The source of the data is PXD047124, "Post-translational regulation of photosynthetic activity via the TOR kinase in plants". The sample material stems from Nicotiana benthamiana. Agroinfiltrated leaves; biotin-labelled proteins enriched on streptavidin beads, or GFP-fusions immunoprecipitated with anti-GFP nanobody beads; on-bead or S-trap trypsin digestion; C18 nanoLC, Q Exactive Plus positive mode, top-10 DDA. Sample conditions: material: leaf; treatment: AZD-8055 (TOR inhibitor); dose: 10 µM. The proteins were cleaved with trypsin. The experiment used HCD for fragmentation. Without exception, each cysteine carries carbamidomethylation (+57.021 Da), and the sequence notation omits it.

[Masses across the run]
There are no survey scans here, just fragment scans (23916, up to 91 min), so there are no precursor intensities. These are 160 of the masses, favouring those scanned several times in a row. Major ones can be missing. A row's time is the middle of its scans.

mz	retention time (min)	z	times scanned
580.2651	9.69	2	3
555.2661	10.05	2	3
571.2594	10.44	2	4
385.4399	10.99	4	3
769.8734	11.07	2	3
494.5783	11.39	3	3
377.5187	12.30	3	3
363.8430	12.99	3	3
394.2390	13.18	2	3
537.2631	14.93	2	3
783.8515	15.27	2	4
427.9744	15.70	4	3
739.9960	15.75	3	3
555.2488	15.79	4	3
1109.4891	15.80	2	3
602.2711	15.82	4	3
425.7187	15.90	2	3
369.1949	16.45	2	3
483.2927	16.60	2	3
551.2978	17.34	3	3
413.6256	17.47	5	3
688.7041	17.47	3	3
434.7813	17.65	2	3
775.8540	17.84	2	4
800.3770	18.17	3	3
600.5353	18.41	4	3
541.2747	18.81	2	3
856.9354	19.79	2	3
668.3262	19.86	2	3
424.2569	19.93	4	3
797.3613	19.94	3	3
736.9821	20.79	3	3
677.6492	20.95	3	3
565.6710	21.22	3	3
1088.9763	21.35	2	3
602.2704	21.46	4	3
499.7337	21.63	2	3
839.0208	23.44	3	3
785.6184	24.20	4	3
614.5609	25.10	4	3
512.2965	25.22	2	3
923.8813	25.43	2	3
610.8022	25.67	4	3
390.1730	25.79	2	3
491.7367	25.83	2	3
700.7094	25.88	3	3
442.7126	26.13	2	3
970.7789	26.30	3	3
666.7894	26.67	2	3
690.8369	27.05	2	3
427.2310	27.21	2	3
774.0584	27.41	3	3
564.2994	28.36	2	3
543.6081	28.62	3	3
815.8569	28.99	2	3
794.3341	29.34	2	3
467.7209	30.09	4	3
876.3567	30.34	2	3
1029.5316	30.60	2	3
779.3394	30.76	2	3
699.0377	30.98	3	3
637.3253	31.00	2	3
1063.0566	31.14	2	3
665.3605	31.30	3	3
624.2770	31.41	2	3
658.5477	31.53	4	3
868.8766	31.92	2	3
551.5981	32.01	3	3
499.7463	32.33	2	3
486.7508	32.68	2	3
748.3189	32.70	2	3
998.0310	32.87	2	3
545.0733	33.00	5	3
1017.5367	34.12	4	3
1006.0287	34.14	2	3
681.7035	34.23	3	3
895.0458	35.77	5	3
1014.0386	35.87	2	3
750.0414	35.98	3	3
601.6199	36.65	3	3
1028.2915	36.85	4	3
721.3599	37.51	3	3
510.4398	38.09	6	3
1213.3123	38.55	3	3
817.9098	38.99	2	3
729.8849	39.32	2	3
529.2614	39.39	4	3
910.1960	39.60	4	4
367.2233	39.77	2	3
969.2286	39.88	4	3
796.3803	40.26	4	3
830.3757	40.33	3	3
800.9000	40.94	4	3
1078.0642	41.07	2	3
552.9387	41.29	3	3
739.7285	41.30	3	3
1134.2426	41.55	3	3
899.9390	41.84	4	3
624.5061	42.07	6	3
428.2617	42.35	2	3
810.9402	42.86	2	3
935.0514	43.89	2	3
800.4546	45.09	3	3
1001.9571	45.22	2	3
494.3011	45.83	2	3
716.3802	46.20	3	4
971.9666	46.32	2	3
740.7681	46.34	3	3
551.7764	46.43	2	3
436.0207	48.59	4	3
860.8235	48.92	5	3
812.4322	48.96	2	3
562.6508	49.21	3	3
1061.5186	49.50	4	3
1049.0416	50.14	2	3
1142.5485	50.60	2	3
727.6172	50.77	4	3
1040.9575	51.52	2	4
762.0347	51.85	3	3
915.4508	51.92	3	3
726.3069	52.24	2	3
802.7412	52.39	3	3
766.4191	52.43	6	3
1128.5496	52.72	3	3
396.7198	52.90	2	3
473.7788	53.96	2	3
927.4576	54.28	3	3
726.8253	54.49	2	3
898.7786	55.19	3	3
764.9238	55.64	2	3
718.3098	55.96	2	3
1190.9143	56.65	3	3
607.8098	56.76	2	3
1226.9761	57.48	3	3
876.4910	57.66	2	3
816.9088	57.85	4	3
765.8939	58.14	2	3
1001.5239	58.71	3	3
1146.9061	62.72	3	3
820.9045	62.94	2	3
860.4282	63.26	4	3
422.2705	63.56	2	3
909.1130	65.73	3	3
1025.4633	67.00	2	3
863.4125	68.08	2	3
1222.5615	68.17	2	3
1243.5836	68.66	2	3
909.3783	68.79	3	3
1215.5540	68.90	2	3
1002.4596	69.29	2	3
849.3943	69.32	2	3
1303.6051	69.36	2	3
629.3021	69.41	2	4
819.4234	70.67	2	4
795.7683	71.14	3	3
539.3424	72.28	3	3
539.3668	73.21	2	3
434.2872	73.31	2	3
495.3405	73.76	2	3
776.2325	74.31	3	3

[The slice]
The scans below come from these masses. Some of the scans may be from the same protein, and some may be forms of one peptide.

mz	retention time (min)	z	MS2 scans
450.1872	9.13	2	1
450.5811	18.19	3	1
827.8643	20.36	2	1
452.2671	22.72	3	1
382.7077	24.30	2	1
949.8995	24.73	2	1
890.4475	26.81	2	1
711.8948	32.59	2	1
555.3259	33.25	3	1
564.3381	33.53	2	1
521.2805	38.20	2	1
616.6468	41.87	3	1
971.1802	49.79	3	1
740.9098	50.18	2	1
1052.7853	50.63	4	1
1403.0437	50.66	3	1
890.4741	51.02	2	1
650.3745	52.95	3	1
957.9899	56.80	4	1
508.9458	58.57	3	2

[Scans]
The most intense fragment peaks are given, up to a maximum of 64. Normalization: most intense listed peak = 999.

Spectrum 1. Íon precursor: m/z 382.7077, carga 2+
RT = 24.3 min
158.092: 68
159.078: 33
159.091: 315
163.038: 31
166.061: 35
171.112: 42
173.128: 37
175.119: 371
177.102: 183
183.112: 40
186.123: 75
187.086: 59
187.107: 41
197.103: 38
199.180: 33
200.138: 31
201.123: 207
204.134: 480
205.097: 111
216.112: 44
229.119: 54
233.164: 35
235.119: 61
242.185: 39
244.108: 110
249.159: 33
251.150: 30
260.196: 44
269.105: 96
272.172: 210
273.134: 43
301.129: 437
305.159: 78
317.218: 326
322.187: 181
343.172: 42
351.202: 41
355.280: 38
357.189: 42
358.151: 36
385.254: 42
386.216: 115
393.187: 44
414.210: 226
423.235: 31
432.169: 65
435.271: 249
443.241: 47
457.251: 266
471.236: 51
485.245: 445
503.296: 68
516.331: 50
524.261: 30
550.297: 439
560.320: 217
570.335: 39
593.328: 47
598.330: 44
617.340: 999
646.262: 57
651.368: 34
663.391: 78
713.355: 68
Top candidate: FGGWLGK
Reliability: confident, 98%
Fragment annotation:
* 159.091 = imm. W
* 177.102 = a2
* 186.123 = y2-H2O
* 187.086 = b2-H2O
* 187.107 = y2-NH3
* 204.134 = y2
* 205.097 = b2
* 244.108 = b3-H2O
* 301.129 = internal-GGW
* 317.218 = y3
* 357.189 = internal-GWL
* 414.210 = internal-GGWL
* 503.296 = y4
* 560.320 = y5
* 617.340 = y6

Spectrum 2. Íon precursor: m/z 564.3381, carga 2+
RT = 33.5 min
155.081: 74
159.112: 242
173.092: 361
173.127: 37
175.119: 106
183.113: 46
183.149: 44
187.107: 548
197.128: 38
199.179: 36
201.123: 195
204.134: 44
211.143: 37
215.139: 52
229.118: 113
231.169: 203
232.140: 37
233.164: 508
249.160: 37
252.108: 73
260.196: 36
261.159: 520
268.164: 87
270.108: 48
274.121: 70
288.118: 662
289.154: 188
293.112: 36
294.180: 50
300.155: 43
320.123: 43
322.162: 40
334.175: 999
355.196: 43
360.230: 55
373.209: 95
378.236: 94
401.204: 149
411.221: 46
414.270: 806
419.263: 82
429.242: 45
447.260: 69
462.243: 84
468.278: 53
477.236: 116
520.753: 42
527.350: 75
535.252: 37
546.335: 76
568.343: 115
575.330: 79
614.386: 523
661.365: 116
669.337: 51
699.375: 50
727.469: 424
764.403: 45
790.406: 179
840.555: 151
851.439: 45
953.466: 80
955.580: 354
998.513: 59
Top candidate: TADLISLPGIK
Reliability: confident, 99%
Fragment annotation:
* 155.081 = b2-H2O
* 173.092 = b2
* 260.196 = y2
* 268.164 = internal-LPG
* 270.108 = b3-H2O
* 288.118 = b3
* 300.155 = internal-ADL
* 355.196 = internal-SLPG
* 373.209 = a4
* 401.204 = b4
* 414.270 = y4
* 527.350 = y5
* 614.386 = y6
* 727.469 = y7
* 840.555 = y8
* 955.580 = y9

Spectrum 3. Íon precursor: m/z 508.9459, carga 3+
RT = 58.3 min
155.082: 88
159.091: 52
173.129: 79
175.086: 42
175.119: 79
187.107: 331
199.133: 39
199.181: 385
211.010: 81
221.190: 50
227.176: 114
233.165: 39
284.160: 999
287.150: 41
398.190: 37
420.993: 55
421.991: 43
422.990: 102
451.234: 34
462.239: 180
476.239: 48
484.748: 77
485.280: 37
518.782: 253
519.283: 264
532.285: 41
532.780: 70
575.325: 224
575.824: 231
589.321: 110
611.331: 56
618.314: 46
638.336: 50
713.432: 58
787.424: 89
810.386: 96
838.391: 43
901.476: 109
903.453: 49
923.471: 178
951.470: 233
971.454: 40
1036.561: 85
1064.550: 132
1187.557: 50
Top candidate: not identified

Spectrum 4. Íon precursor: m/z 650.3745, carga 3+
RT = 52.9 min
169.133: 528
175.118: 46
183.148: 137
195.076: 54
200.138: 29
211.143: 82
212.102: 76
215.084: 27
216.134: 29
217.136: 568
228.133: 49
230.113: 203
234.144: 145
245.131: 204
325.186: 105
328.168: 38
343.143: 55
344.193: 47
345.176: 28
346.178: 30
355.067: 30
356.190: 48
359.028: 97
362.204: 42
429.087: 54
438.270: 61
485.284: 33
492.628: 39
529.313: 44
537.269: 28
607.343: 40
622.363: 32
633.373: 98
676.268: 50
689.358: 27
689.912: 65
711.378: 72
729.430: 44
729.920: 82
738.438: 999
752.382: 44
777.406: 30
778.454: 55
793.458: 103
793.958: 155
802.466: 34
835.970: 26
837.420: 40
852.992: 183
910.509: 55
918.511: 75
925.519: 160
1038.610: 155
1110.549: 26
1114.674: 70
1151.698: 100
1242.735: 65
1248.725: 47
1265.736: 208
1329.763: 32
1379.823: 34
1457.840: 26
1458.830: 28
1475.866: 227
Top candidate: IMTQPINLIFRFLQSK
Reliability: confident, 99%
Fragment annotation:
* 183.148 = internal-PI-CO
* 200.138 = internal-IN-CO
* 211.143 = internal-PI
* 212.102 = internal-TQ-H2O
* 216.134 = y2-H2O
* 217.136 = a2
* 228.133 = internal-IN
* 230.113 = internal-TQ
* 234.144 = y2
* 245.131 = b2
* 325.186 = internal-PIN
* 328.168 = b3-H2O
* 344.193 = y3-H2O
* 345.176 = y3-NH3
* 346.178 = b3
* 362.204 = y3
* 438.270 = internal-PINL
* 622.363 = y5
* 633.373 = y10²⁺
* 689.912 = y11²⁺
* 729.430 = y12-H2O²⁺
* 729.920 = y12-NH3²⁺
* 738.438 = y12²⁺
* 778.454 = y6
* 793.458 = y13-H2O²⁺
* 793.958 = y13-NH3²⁺
* 802.466 = y13²⁺
* 852.992 = y14²⁺
* 918.511 = y15²⁺
* 925.519 = y7
* 1038.610 = y8
* 1151.698 = y9
* 1265.736 = y10
* 1457.840 = y12-H2O
* 1458.830 = y12-NH3
* 1475.866 = y12

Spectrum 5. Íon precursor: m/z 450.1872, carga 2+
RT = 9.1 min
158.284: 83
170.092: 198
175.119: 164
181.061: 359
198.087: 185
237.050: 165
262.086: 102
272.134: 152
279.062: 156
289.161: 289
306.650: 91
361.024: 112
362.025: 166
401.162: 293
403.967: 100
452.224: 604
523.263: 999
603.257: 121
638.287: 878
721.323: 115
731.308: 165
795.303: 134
Top candidate: NM[Oxidation]DAYNR
Reliability: confident, 99%
Fragment annotation:
* 175.119 = y1
* 198.087 = b2-CH4SO
* 262.086 = b2
* 272.134 = y2-NH3
* 289.161 = y2
* 452.224 = y3
* 523.263 = y4
* 638.287 = y5
* 721.323 = y6-CH4SO

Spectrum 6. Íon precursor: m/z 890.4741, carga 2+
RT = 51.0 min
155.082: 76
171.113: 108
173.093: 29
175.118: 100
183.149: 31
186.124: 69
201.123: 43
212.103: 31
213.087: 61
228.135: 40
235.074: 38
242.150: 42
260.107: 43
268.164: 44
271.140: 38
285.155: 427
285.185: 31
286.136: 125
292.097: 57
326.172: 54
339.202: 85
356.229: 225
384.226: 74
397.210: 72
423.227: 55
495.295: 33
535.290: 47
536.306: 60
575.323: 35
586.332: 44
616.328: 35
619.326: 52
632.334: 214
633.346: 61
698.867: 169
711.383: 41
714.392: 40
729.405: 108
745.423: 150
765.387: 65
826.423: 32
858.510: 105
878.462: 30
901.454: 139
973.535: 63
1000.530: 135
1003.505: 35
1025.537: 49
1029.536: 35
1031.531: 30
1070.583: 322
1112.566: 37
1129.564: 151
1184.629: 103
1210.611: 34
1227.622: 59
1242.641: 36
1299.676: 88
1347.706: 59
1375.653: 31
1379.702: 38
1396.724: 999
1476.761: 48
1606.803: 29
Top candidate: IGNVPGIEVGDIFFFR
Reliability: confident, 99%
Fragment annotation:
* 155.082 = internal-PG
* 171.113 = b2
* 175.118 = y1
* 268.164 = internal-PGI
* 271.140 = internal-GNV
* 285.155 = b3
* 356.229 = a4
* 384.226 = b4
* 397.210 = internal-PGIE
* 616.328 = y4
* 698.867 = y12²⁺
* 729.405 = y5
* 826.423 = y6-H2O
* 901.454 = y7
* 1000.530 = y8
* 1129.564 = y9
* 1242.641 = y10
* 1299.676 = y11
* 1379.702 = y12-NH3
* 1396.724 = y12

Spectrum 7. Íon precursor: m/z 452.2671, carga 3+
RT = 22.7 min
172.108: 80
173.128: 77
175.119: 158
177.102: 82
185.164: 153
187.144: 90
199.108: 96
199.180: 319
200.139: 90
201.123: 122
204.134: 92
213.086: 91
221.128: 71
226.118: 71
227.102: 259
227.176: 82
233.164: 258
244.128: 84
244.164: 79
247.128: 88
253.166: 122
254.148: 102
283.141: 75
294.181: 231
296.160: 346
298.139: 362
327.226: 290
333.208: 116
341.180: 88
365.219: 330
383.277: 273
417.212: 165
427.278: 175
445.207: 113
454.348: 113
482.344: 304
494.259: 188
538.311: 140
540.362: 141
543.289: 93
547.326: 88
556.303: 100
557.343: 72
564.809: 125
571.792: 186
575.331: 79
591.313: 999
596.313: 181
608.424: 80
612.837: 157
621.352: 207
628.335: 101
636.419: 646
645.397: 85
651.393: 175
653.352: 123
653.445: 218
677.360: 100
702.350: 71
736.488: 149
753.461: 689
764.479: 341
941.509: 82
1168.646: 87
Top candidate: LLRVPGQPEAFK
Reliability: confident, 99%
Fragment annotation:
* 199.108 = internal-PE-CO
* 199.180 = a2
* 226.118 = internal-QP
* 227.102 = internal-PE
* 227.176 = b2
* 233.164 = b4-NH3²⁺
* 254.148 = internal-VPG
* 283.141 = internal-PGQ
* 294.181 = y2
* 296.160 = y5²⁺
* 298.139 = internal-PEA
* 365.219 = y3
* 383.277 = b3
* 445.207 = internal-PEAF
* 454.348 = a4
* 482.344 = b4
* 494.259 = y4
* 556.303 = y10-NH3²⁺
* 564.809 = y10²⁺
* 591.313 = y5
* 608.424 = a6
* 612.837 = y11-NH3²⁺
* 621.352 = y11²⁺
* 636.419 = b6
* 702.350 = y6-NH3
* 764.479 = b7

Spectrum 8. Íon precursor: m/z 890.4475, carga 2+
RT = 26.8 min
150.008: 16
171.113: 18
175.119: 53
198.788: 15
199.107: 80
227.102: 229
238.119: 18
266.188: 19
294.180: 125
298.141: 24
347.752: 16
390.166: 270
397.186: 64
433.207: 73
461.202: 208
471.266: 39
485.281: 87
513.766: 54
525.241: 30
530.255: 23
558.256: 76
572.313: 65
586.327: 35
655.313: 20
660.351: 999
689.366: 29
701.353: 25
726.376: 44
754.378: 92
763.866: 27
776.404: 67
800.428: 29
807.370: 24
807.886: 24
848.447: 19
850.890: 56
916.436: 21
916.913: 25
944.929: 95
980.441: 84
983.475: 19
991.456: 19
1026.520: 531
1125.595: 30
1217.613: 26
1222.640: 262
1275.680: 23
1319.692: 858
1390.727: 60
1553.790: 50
Top candidate: PEYAPPVPEVETPAQR
Reliability: confident, 99%
Fragment annotation:
* 175.119 = y1
* 199.107 = a2
* 227.102 = b2
* 294.180 = internal-PPV
* 390.166 = b3
* 433.207 = a4
* 461.202 = b4
* 471.266 = y4
* 513.766 = y9²⁺
* 558.256 = b5
* 572.313 = y5
* 655.313 = b6
* 660.351 = y12²⁺
* 701.353 = y6
* 726.376 = a7
* 754.378 = b7
* 800.428 = y7
* 1026.520 = y9
* 1125.595 = y10
* 1222.640 = y11
* 1319.692 = y12
* 1390.727 = y13
* 1553.790 = y14

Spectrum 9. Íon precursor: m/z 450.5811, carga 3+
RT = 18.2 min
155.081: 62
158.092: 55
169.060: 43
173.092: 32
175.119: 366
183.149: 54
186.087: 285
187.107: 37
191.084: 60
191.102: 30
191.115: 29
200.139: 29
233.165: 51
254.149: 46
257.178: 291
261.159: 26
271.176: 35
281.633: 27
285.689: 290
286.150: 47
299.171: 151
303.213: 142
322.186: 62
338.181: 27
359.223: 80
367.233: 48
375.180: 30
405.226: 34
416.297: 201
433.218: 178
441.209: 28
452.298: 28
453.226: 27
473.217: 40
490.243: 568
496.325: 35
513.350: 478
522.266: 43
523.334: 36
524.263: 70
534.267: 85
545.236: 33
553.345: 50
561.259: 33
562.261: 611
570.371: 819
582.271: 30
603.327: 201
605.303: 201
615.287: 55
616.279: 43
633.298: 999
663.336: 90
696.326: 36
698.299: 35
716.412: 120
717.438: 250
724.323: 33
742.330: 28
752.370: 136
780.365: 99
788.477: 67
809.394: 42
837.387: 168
Top candidate: REFEAFGPIKR
Reliability: confident, 99%
Fragment annotation:
* 155.081 = internal-GP
* 158.092 = y1-NH3
* 175.119 = y1
* 200.139 = y3-NH3²⁺
* 257.178 = y4²⁺
* 281.633 = b4²⁺
* 285.689 = y5²⁺
* 286.150 = b2
* 303.213 = y2
* 359.223 = y6²⁺
* 405.226 = a3
* 416.297 = y3
* 433.218 = b3
* 496.325 = y4-NH3
* 513.350 = y4
* 524.263 = b9²⁺
* 534.267 = a4
* 545.236 = b4-NH3
* 553.345 = y5-NH3
* 562.261 = b4
* 570.371 = y5
* 605.303 = a5
* 615.287 = b5-H2O
* 633.298 = b5
* 717.438 = y6
* 752.370 = a6
* 780.365 = b6
* 788.477 = y7
* 809.394 = a7
* 837.387 = b7

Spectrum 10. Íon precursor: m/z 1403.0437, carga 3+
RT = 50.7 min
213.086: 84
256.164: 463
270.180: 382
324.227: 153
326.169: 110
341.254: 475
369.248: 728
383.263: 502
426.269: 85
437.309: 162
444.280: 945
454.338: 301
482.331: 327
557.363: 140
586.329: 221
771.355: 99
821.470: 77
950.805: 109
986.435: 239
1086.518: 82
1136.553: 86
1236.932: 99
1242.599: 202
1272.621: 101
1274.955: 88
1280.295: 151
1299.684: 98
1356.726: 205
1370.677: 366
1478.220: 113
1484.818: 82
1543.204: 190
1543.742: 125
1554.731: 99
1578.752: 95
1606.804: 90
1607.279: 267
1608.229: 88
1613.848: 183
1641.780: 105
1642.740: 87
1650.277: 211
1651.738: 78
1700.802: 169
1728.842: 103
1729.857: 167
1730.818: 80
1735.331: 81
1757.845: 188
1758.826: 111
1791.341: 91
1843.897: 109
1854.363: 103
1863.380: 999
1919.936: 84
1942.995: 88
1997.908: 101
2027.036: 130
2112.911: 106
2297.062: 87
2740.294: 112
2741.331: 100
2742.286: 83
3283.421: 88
Top candidate: VGVILPDLTSGAESQPVCLVNDVDDEKGPAYFTYIPSLK
Reliability: confident, 99%
Fragment annotation:
* 213.086 = internal-PD
* 256.164 = b3
* 270.180 = y5-H2O²⁺
* 324.227 = internal-ILP
* 326.169 = internal-LPD
* 341.254 = a4
* 369.248 = b4
* 383.263 = internal-GVIL
* 426.269 = y4-H2O
* 444.280 = y4
* 454.338 = a5
* 482.331 = b5
* 557.363 = y5
* 821.470 = y7
* 1086.518 = y19²⁺
* 1272.621 = y22²⁺
* 1299.684 = y11
* 1356.726 = y12
* 1370.677 = y24²⁺
* 1478.220 = y26²⁺
* 1484.818 = y13
* 1606.804 = y29²⁺
* 1613.848 = y14
* 1641.780 = y30-NH3²⁺
* 1650.277 = y30²⁺
* 1700.802 = y31²⁺
* 1735.331 = b33-H2O²⁺
* 1843.897 = y16
* 1854.363 = y34-H2O²⁺
* 1863.380 = y34²⁺
* 1919.936 = y35²⁺
* 1942.995 = y17

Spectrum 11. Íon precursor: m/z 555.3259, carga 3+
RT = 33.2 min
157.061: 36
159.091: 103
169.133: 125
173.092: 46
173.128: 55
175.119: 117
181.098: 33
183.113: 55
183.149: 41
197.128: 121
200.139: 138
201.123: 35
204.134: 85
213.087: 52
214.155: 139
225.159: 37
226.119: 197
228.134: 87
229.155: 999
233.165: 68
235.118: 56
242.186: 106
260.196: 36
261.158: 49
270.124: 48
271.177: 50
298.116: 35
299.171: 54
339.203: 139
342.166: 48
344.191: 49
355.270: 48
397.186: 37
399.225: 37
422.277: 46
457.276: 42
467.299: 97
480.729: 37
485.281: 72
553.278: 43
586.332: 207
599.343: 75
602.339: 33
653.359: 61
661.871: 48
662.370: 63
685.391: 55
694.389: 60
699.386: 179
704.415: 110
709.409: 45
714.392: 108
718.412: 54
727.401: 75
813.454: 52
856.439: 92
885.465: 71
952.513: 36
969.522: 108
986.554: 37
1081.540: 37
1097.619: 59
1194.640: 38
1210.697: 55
Top candidate: LKLEDGAELKPQIPL
Reliability: confident, 99%
Fragment annotation:
* 169.133 = b3-H2O²⁺
* 225.159 = b2-NH3
* 229.155 = y2
* 242.186 = b2
* 339.203 = internal-PQI
* 355.270 = b3
* 467.299 = internal-LKPQ
* 599.343 = b5
* 653.359 = b12-NH3²⁺
* 661.871 = b12²⁺
* 662.370 = b12²⁺ iso1
* 709.409 = b13-H2O²⁺
* 718.412 = b13²⁺
* 727.401 = b7
* 856.439 = b8
* 969.522 = b9
* 1097.619 = b10

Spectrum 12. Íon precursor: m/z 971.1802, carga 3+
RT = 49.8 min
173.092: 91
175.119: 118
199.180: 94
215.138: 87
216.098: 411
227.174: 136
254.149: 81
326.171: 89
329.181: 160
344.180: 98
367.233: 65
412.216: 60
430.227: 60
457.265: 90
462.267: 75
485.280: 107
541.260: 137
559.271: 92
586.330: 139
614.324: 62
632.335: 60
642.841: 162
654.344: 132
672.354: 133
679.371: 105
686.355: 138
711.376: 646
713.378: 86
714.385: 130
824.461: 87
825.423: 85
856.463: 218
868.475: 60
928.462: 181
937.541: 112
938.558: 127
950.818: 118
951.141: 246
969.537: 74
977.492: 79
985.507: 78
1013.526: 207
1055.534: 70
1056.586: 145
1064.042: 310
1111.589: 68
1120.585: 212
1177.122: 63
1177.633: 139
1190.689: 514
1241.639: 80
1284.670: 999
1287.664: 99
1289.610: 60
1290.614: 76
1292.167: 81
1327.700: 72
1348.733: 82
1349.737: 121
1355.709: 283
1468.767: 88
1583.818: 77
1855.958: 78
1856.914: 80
Top candidate: SQLTELITGLGSQDLAPMSLGLSHSLSR
Reliability: confident, 99%
Fragment annotation:
* 175.119 = y1
* 199.180 = internal-LI-CO
* 215.138 = internal-LT
* 216.098 = b2
* 227.174 = internal-LI
* 326.171 = internal-LTE-H2O
* 329.181 = b3
* 344.180 = internal-LTE
* 412.216 = b4-H2O
* 430.227 = b4
* 457.265 = internal-LTEL
* 462.267 = y4
* 485.280 = y9²⁺
* 541.260 = b5-H2O
* 559.271 = b5
* 642.841 = y12²⁺
* 654.344 = b6-H2O
* 672.354 = b6
* 686.355 = y6
* 856.463 = y8
* 868.475 = b8-H2O
* 928.462 = y18²⁺
* 969.537 = y9
* 1013.526 = y20²⁺
* 1055.534 = y21-NH3²⁺
* 1056.586 = b10
* 1064.042 = y21²⁺
* 1111.589 = y22-H2O²⁺
* 1120.585 = y22²⁺
* 1177.122 = y23²⁺
* 1177.633 = y23²⁺ iso1
* 1241.639 = y24²⁺
* 1284.670 = y12
* 1292.167 = y25²⁺
* 1348.733 = y26²⁺
* 1355.709 = y13
* 1468.767 = y14
* 1583.818 = y15
* 1855.958 = b18

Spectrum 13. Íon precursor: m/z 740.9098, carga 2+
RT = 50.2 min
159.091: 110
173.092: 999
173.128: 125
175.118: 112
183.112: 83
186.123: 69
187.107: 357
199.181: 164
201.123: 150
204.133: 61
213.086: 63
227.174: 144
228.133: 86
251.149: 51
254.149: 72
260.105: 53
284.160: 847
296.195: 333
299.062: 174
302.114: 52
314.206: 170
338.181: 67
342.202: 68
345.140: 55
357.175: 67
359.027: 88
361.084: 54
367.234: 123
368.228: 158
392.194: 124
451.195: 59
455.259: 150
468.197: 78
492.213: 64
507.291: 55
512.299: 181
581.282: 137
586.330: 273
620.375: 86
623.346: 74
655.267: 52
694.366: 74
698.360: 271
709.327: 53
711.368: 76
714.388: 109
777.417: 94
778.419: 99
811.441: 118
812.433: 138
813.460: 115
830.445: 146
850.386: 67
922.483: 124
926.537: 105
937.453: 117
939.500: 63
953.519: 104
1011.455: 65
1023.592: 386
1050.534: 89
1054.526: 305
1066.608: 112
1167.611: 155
Top candidate: LSLLDQIGWSHLV
Reliability: confident, 99%
Fragment annotation:
* 159.091 = imm. W
* 173.128 = a2
* 183.112 = b2-H2O
* 201.123 = b2
* 296.195 = b3-H2O
* 314.206 = b3
* 338.181 = internal-SHL
* 342.202 = internal-LLD
* 357.175 = internal-LDQ
* 368.228 = y3
* 455.259 = y4
* 468.197 = internal-GWSH
* 698.360 = y6
* 811.441 = y7
* 939.500 = y8
* 1054.526 = y9
* 1167.611 = y10

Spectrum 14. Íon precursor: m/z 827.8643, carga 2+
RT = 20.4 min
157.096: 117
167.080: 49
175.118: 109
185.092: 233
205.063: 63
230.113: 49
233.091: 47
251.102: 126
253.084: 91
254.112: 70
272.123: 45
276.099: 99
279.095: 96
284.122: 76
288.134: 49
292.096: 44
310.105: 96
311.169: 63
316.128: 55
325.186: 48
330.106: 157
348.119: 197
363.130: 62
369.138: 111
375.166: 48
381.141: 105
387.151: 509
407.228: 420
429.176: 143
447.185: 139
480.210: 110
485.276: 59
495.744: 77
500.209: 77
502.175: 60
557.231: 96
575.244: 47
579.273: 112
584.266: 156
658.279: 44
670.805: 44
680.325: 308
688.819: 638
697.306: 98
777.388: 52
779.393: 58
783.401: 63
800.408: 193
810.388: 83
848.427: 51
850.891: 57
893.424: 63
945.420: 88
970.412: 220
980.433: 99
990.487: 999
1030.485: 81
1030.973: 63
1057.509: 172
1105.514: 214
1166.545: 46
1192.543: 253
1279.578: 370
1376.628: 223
Top candidate: YDPSSDPNVTGDPYK
Reliability: confident, 99%
Fragment annotation:
* 157.096 = internal-PS-CO
* 167.080 = internal-PS-H2O
* 185.092 = internal-PS
* 251.102 = a2
* 254.112 = internal-PSS-H2O
* 272.123 = internal-PSS
* 279.095 = b2
* 311.169 = internal-PNV
* 387.151 = internal-DPSS
* 407.228 = y3
* 495.744 = y9²⁺
* 579.273 = y5
* 584.266 = internal-PNVTGD
* 680.325 = y6
* 688.819 = y13²⁺
* 779.393 = y7
* 990.487 = y9
* 1105.514 = y10
* 1192.543 = y11
* 1279.578 = y12
* 1376.628 = y13

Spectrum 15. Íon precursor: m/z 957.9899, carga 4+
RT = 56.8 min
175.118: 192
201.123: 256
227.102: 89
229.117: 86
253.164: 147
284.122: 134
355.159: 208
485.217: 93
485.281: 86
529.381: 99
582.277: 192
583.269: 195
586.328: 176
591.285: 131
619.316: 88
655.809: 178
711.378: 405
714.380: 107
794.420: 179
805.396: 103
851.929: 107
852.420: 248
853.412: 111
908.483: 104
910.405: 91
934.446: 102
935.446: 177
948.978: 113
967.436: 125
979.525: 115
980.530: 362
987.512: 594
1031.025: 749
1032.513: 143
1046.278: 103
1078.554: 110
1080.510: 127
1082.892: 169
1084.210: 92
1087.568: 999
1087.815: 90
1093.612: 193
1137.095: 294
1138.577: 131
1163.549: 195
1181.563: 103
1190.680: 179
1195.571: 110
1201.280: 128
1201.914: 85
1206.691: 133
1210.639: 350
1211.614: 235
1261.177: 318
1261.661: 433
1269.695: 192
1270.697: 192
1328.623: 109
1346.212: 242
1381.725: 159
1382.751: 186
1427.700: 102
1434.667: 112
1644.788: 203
Top candidate: EVPEGAPNCLAGLTFVISGTLDSLEREEAEDLIKR
Reliability: probable, 90%
Fragment annotation:
* 175.118 = y1
* 201.123 = a2
* 227.102 = internal-PE
* 229.117 = b2
* 284.122 = internal-PEG
* 355.159 = internal-PEGA
* 485.217 = internal-PNCL
* 529.381 = y4
* 583.269 = b6
* 794.420 = y13²⁺
* 851.929 = y14²⁺
* 908.483 = y15²⁺
* 987.512 = y17²⁺
* 1031.025 = y18²⁺
* 1078.554 = y19-H2O²⁺
* 1082.892 = y29³⁺
* 1087.568 = y19²⁺
* 1137.095 = y20²⁺
* 1210.639 = y21²⁺
* 1261.177 = y22²⁺
* 1346.212 = y24²⁺
* 1381.725 = y25²⁺

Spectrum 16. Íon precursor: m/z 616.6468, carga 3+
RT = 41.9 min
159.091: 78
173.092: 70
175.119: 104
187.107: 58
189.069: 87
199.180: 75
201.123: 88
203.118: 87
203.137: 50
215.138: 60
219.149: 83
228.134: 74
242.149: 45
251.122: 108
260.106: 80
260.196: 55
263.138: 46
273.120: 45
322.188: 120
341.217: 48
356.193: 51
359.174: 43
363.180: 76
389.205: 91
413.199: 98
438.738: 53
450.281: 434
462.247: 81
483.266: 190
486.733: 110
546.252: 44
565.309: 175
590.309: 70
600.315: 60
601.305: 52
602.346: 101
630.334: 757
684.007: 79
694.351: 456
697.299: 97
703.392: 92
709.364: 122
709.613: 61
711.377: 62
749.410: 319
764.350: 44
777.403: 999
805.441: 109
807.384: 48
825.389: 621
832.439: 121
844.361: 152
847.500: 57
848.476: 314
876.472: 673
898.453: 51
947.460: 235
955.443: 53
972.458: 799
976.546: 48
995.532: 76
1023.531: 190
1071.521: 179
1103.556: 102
Top candidate: RPASAFFVFMEDFRK
Reliability: confident, 99%
Fragment annotation:
* 389.205 = b7²⁺
* 413.199 = y6²⁺
* 438.738 = b8²⁺
* 450.281 = y3
* 483.266 = b5
* 486.733 = y7²⁺
* 565.309 = y4
* 630.334 = b6
* 694.351 = y5
* 749.410 = a7
* 764.350 = b13-H2O²⁺
* 777.403 = b7
* 807.384 = y6-H2O
* 825.389 = y6
* 848.476 = a8
* 876.472 = b8
* 972.458 = y7
* 1023.531 = b9
* 1071.521 = y8

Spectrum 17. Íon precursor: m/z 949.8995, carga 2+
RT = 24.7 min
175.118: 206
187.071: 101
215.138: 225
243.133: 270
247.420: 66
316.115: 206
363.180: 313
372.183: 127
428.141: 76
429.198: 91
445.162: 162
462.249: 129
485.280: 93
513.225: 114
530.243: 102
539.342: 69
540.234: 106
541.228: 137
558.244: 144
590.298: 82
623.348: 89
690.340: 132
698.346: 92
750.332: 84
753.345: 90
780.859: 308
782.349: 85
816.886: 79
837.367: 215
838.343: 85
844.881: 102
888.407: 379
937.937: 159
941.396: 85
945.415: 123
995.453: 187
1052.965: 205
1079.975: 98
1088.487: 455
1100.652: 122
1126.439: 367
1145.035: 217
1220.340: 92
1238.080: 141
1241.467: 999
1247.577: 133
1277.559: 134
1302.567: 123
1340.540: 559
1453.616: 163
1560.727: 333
Top candidate: DASGNLVDCESCQVGMR as its M+1 isotope
Reliability: confident, 99%
Fragment annotation:
* 175.118 = y1
* 187.071 = b2
* 363.180 = y3
* 428.141 = b5-NH3
* 445.162 = b5
* 462.249 = y4
* 540.234 = b6-H2O
* 541.228 = b6-NH3
* 558.244 = b6
* 750.332 = y6
* 837.367 = y7
* 1126.439 = y9
* 1241.467 = y10
* 1340.540 = y11
* 1453.616 = y12

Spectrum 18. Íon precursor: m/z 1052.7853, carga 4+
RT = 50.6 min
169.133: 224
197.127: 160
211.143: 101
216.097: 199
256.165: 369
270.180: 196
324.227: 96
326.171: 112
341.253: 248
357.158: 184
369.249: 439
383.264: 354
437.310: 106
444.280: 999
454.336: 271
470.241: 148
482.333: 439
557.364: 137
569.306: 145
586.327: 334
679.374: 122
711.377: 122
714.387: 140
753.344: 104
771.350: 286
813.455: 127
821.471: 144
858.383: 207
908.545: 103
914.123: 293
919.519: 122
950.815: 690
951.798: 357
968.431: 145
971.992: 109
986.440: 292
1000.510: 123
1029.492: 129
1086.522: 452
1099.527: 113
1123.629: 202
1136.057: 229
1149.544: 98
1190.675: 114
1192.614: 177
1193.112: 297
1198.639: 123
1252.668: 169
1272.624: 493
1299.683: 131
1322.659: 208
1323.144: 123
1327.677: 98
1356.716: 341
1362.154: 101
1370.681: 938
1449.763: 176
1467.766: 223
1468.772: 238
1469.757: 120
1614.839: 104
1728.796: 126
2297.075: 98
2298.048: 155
Top candidate: VGVILPDLTSGAESQPVCLVNDVDDEKGPAYFTYIPSLK as its M+1 isotope
Reliability: probable, 90%
Fragment annotation:
* 169.133 = internal-PV-CO
* 197.127 = internal-PV
* 211.143 = internal-LP
* 216.097 = internal-SQ
* 256.165 = b3
* 270.180 = y5-H2O²⁺
* 324.227 = internal-ILP
* 326.171 = internal-LPD
* 341.253 = a4
* 357.158 = internal-PVC
* 369.249 = b4
* 383.264 = internal-GVIL
* 444.280 = y4
* 454.336 = a5
* 470.241 = internal-PVCL
* 482.333 = b5
* 557.364 = y5
* 569.306 = internal-PVCLV
* 821.471 = y7
* 908.545 = b9
* 914.123 = y24³⁺
* 971.992 = y17²⁺
* 1029.492 = y18²⁺
* 1086.522 = y19²⁺
* 1123.629 = b12
* 1136.057 = y20²⁺
* 1192.614 = y21²⁺
* 1193.112 = y21²⁺ iso1
* 1252.668 = b13
* 1272.624 = y22²⁺
* 1299.683 = y11
* 1356.716 = y12
* 1362.154 = y24-NH3²⁺
* 1370.681 = y24²⁺
* 1449.763 = b15-H2O
* 1467.766 = b15
* 1468.772 = b15 iso1

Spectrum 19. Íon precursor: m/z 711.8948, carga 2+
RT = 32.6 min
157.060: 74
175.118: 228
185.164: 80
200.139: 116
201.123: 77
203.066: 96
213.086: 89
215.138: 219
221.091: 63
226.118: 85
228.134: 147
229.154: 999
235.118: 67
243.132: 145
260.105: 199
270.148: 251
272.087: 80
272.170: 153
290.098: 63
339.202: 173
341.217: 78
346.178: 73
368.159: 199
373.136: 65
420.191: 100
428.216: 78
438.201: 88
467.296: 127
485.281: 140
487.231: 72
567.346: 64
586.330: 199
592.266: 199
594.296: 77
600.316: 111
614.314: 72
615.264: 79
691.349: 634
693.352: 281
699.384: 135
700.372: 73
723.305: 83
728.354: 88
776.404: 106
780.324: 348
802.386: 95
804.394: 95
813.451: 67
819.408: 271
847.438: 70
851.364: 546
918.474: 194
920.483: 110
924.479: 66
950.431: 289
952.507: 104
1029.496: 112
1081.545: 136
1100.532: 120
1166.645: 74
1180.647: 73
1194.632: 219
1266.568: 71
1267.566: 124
Against scan 11, this peptide measures about 241.18 Da lighter. Shared peaks include scan 11's y2. Shifted by that mass: that scan's b8 to 615.264 (b6 here), b9 to 728.354 (b7 here).
Top candidate: LEDGAELKPQIPL
Reliability: confident, 99%
Fragment annotation:
* 215.138 = a2
* 229.154 = y2
* 243.132 = b2
* 339.202 = internal-PQI
* 373.136 = internal-EDGA
* 467.296 = internal-LKPQ
* 567.346 = y5
* 615.264 = b6
* 728.354 = b7
* 1081.545 = b10
* 1180.647 = y11
* 1194.632 = b11

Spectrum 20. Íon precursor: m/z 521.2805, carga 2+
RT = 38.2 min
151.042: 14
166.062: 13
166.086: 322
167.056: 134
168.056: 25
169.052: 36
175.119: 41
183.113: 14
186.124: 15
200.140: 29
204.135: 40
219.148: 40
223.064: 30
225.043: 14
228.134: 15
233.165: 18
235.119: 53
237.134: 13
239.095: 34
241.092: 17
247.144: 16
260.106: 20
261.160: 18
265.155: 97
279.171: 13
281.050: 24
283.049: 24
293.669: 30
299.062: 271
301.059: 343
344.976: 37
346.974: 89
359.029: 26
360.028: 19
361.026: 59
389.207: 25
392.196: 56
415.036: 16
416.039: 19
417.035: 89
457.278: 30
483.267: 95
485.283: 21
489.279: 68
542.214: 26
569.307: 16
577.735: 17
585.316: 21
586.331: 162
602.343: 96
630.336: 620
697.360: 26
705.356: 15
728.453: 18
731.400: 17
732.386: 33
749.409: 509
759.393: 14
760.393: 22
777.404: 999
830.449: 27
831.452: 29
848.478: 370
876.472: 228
Compared with scan 16, this peptide measures about 806.37 Da lighter. Recurring here: scan 16's b5, b6, b7, b7²⁺ and b8. Shifted by that mass: scan 16's y7 to 166.086 (y1 here), y8 to 265.155 (y2 here).
Top candidate: RPASAFFVF
Reliability: probable, 85%
Fragment annotation:
* 166.086 = y1
* 237.134 = b2-NH3
* 247.144 = y2-H2O
* 265.155 = y2
* 389.207 = b7²⁺
* 483.267 = b5
* 602.343 = a6
* 630.336 = b6
* 749.409 = a7
* 759.393 = b7-H2O
* 777.404 = b7
* 848.478 = a8
* 876.472 = b8

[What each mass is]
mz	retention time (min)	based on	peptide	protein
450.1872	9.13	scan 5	NM[Oxidation]DAYNR	HMG1/2-like protein (A0A1U7Y5H2)
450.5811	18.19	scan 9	REFEAFGPIKR	U1 small nuclear ribonucleoprotein 70 kDa (A0A1U7WWM7)
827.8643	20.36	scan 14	YDPSSDPNVTGDPYK	U1 small nuclear ribonucleoprotein 70 kDa (A0A1U7WWM7)
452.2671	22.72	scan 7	LLRVPGQPEAFK	SUVH1
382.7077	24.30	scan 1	FGGWLGK	Replication factor C subunit 1 (A0A1U7XHY1)
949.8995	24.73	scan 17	DASGNLVDCESCQVGMR as its M+1 isotope	beta-galactosidase (A0A1S3Z5S0)
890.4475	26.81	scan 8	PEYAPPVPEVETPAQR	U1 small nuclear ribonucleoprotein 70 kDa (A0A1U7WWM7)
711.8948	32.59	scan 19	LEDGAELKPQIPL	Tripeptidyl-peptidase 2 (A0A1U7Y430)
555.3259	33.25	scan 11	LKLEDGAELKPQIPL	Tripeptidyl-peptidase 2 (A0A1U7Y430)
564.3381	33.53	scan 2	TADLISLPGIK	Replication factor C subunit 1 (A0A1U7XHY1)
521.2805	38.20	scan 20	RPASAFFVF	HMG1/2-like protein (A0A1U7Y5H2)
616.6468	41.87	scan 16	RPASAFFVFMEDFRK	HMG1/2-like protein (A0A1U7Y5H2)
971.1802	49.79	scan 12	SQLTELITGLGSQDLAPMSLGLSHSLSR	Probable nucleolar protein 5-2 (A0A1U7VTB3)
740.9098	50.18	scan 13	LSLLDQIGWSHLV	Tripeptidyl-peptidase 2 (A0A1U7Y430)
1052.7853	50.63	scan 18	VGVILPDLTSGAESQPVCLVNDVDDEKGPAYFTYIPSLK as its M+1 isotope	SUVH1
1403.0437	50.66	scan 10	VGVILPDLTSGAESQPVCLVNDVDDEKGPAYFTYIPSLK	SUVH1
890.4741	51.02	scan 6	IGNVPGIEVGDIFFFR	a variant or close relative of SUVH1
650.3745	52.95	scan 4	IMTQPINLIFRFLQSK	Small nuclear ribonucleoprotein E (A0A1U7WZB6)
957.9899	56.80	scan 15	EVPEGAPNCLAGLTFVISGTLDSLEREEAEDLIKR	Replication factor C subunit 1 (A0A1U7XHY1)
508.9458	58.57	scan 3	unassigned	-

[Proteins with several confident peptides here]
- Scans 1, 2 and 15: 3 peptides of Replication factor C subunit 1 (LOC104236918, A0A1U7XHY1, Nicotiana sylvestris). These scans cover residues 233-267, 761-767 and 882-892 of its 998 residues.
- Scans 5, 16 and 20: 3 peptides of HMG1/2-like protein (LOC104240841, A0A1U7Y5H2, Nicotiana sylvestris). These scans cover residues 38-52 and 100-106 of its 138 residues.
- Scans 6, 7, 10 and 18: 3 peptides of Histone-lysine N-methyltransferase, H3 lysine-9 specific SUVH1 (SUVH1, Q93YF5, Nicotiana tabacum) or of its close relatives.
- Scans 8, 9 and 14: 3 peptides of U1 small nuclear ribonucleoprotein 70 kDa (LOC104228336, A0A1U7WWM7, Nicotiana sylvestris). These scans cover residues 85-100, 123-137 and 155-165 of its 473 residues.
- Scans 11, 13 and 19: 3 peptides of Tripeptidyl-peptidase 2 (LOC104243251, A0A1U7Y430, Nicotiana sylvestris). These scans cover residues 919-933 and 1324-1336 of its 1354 residues.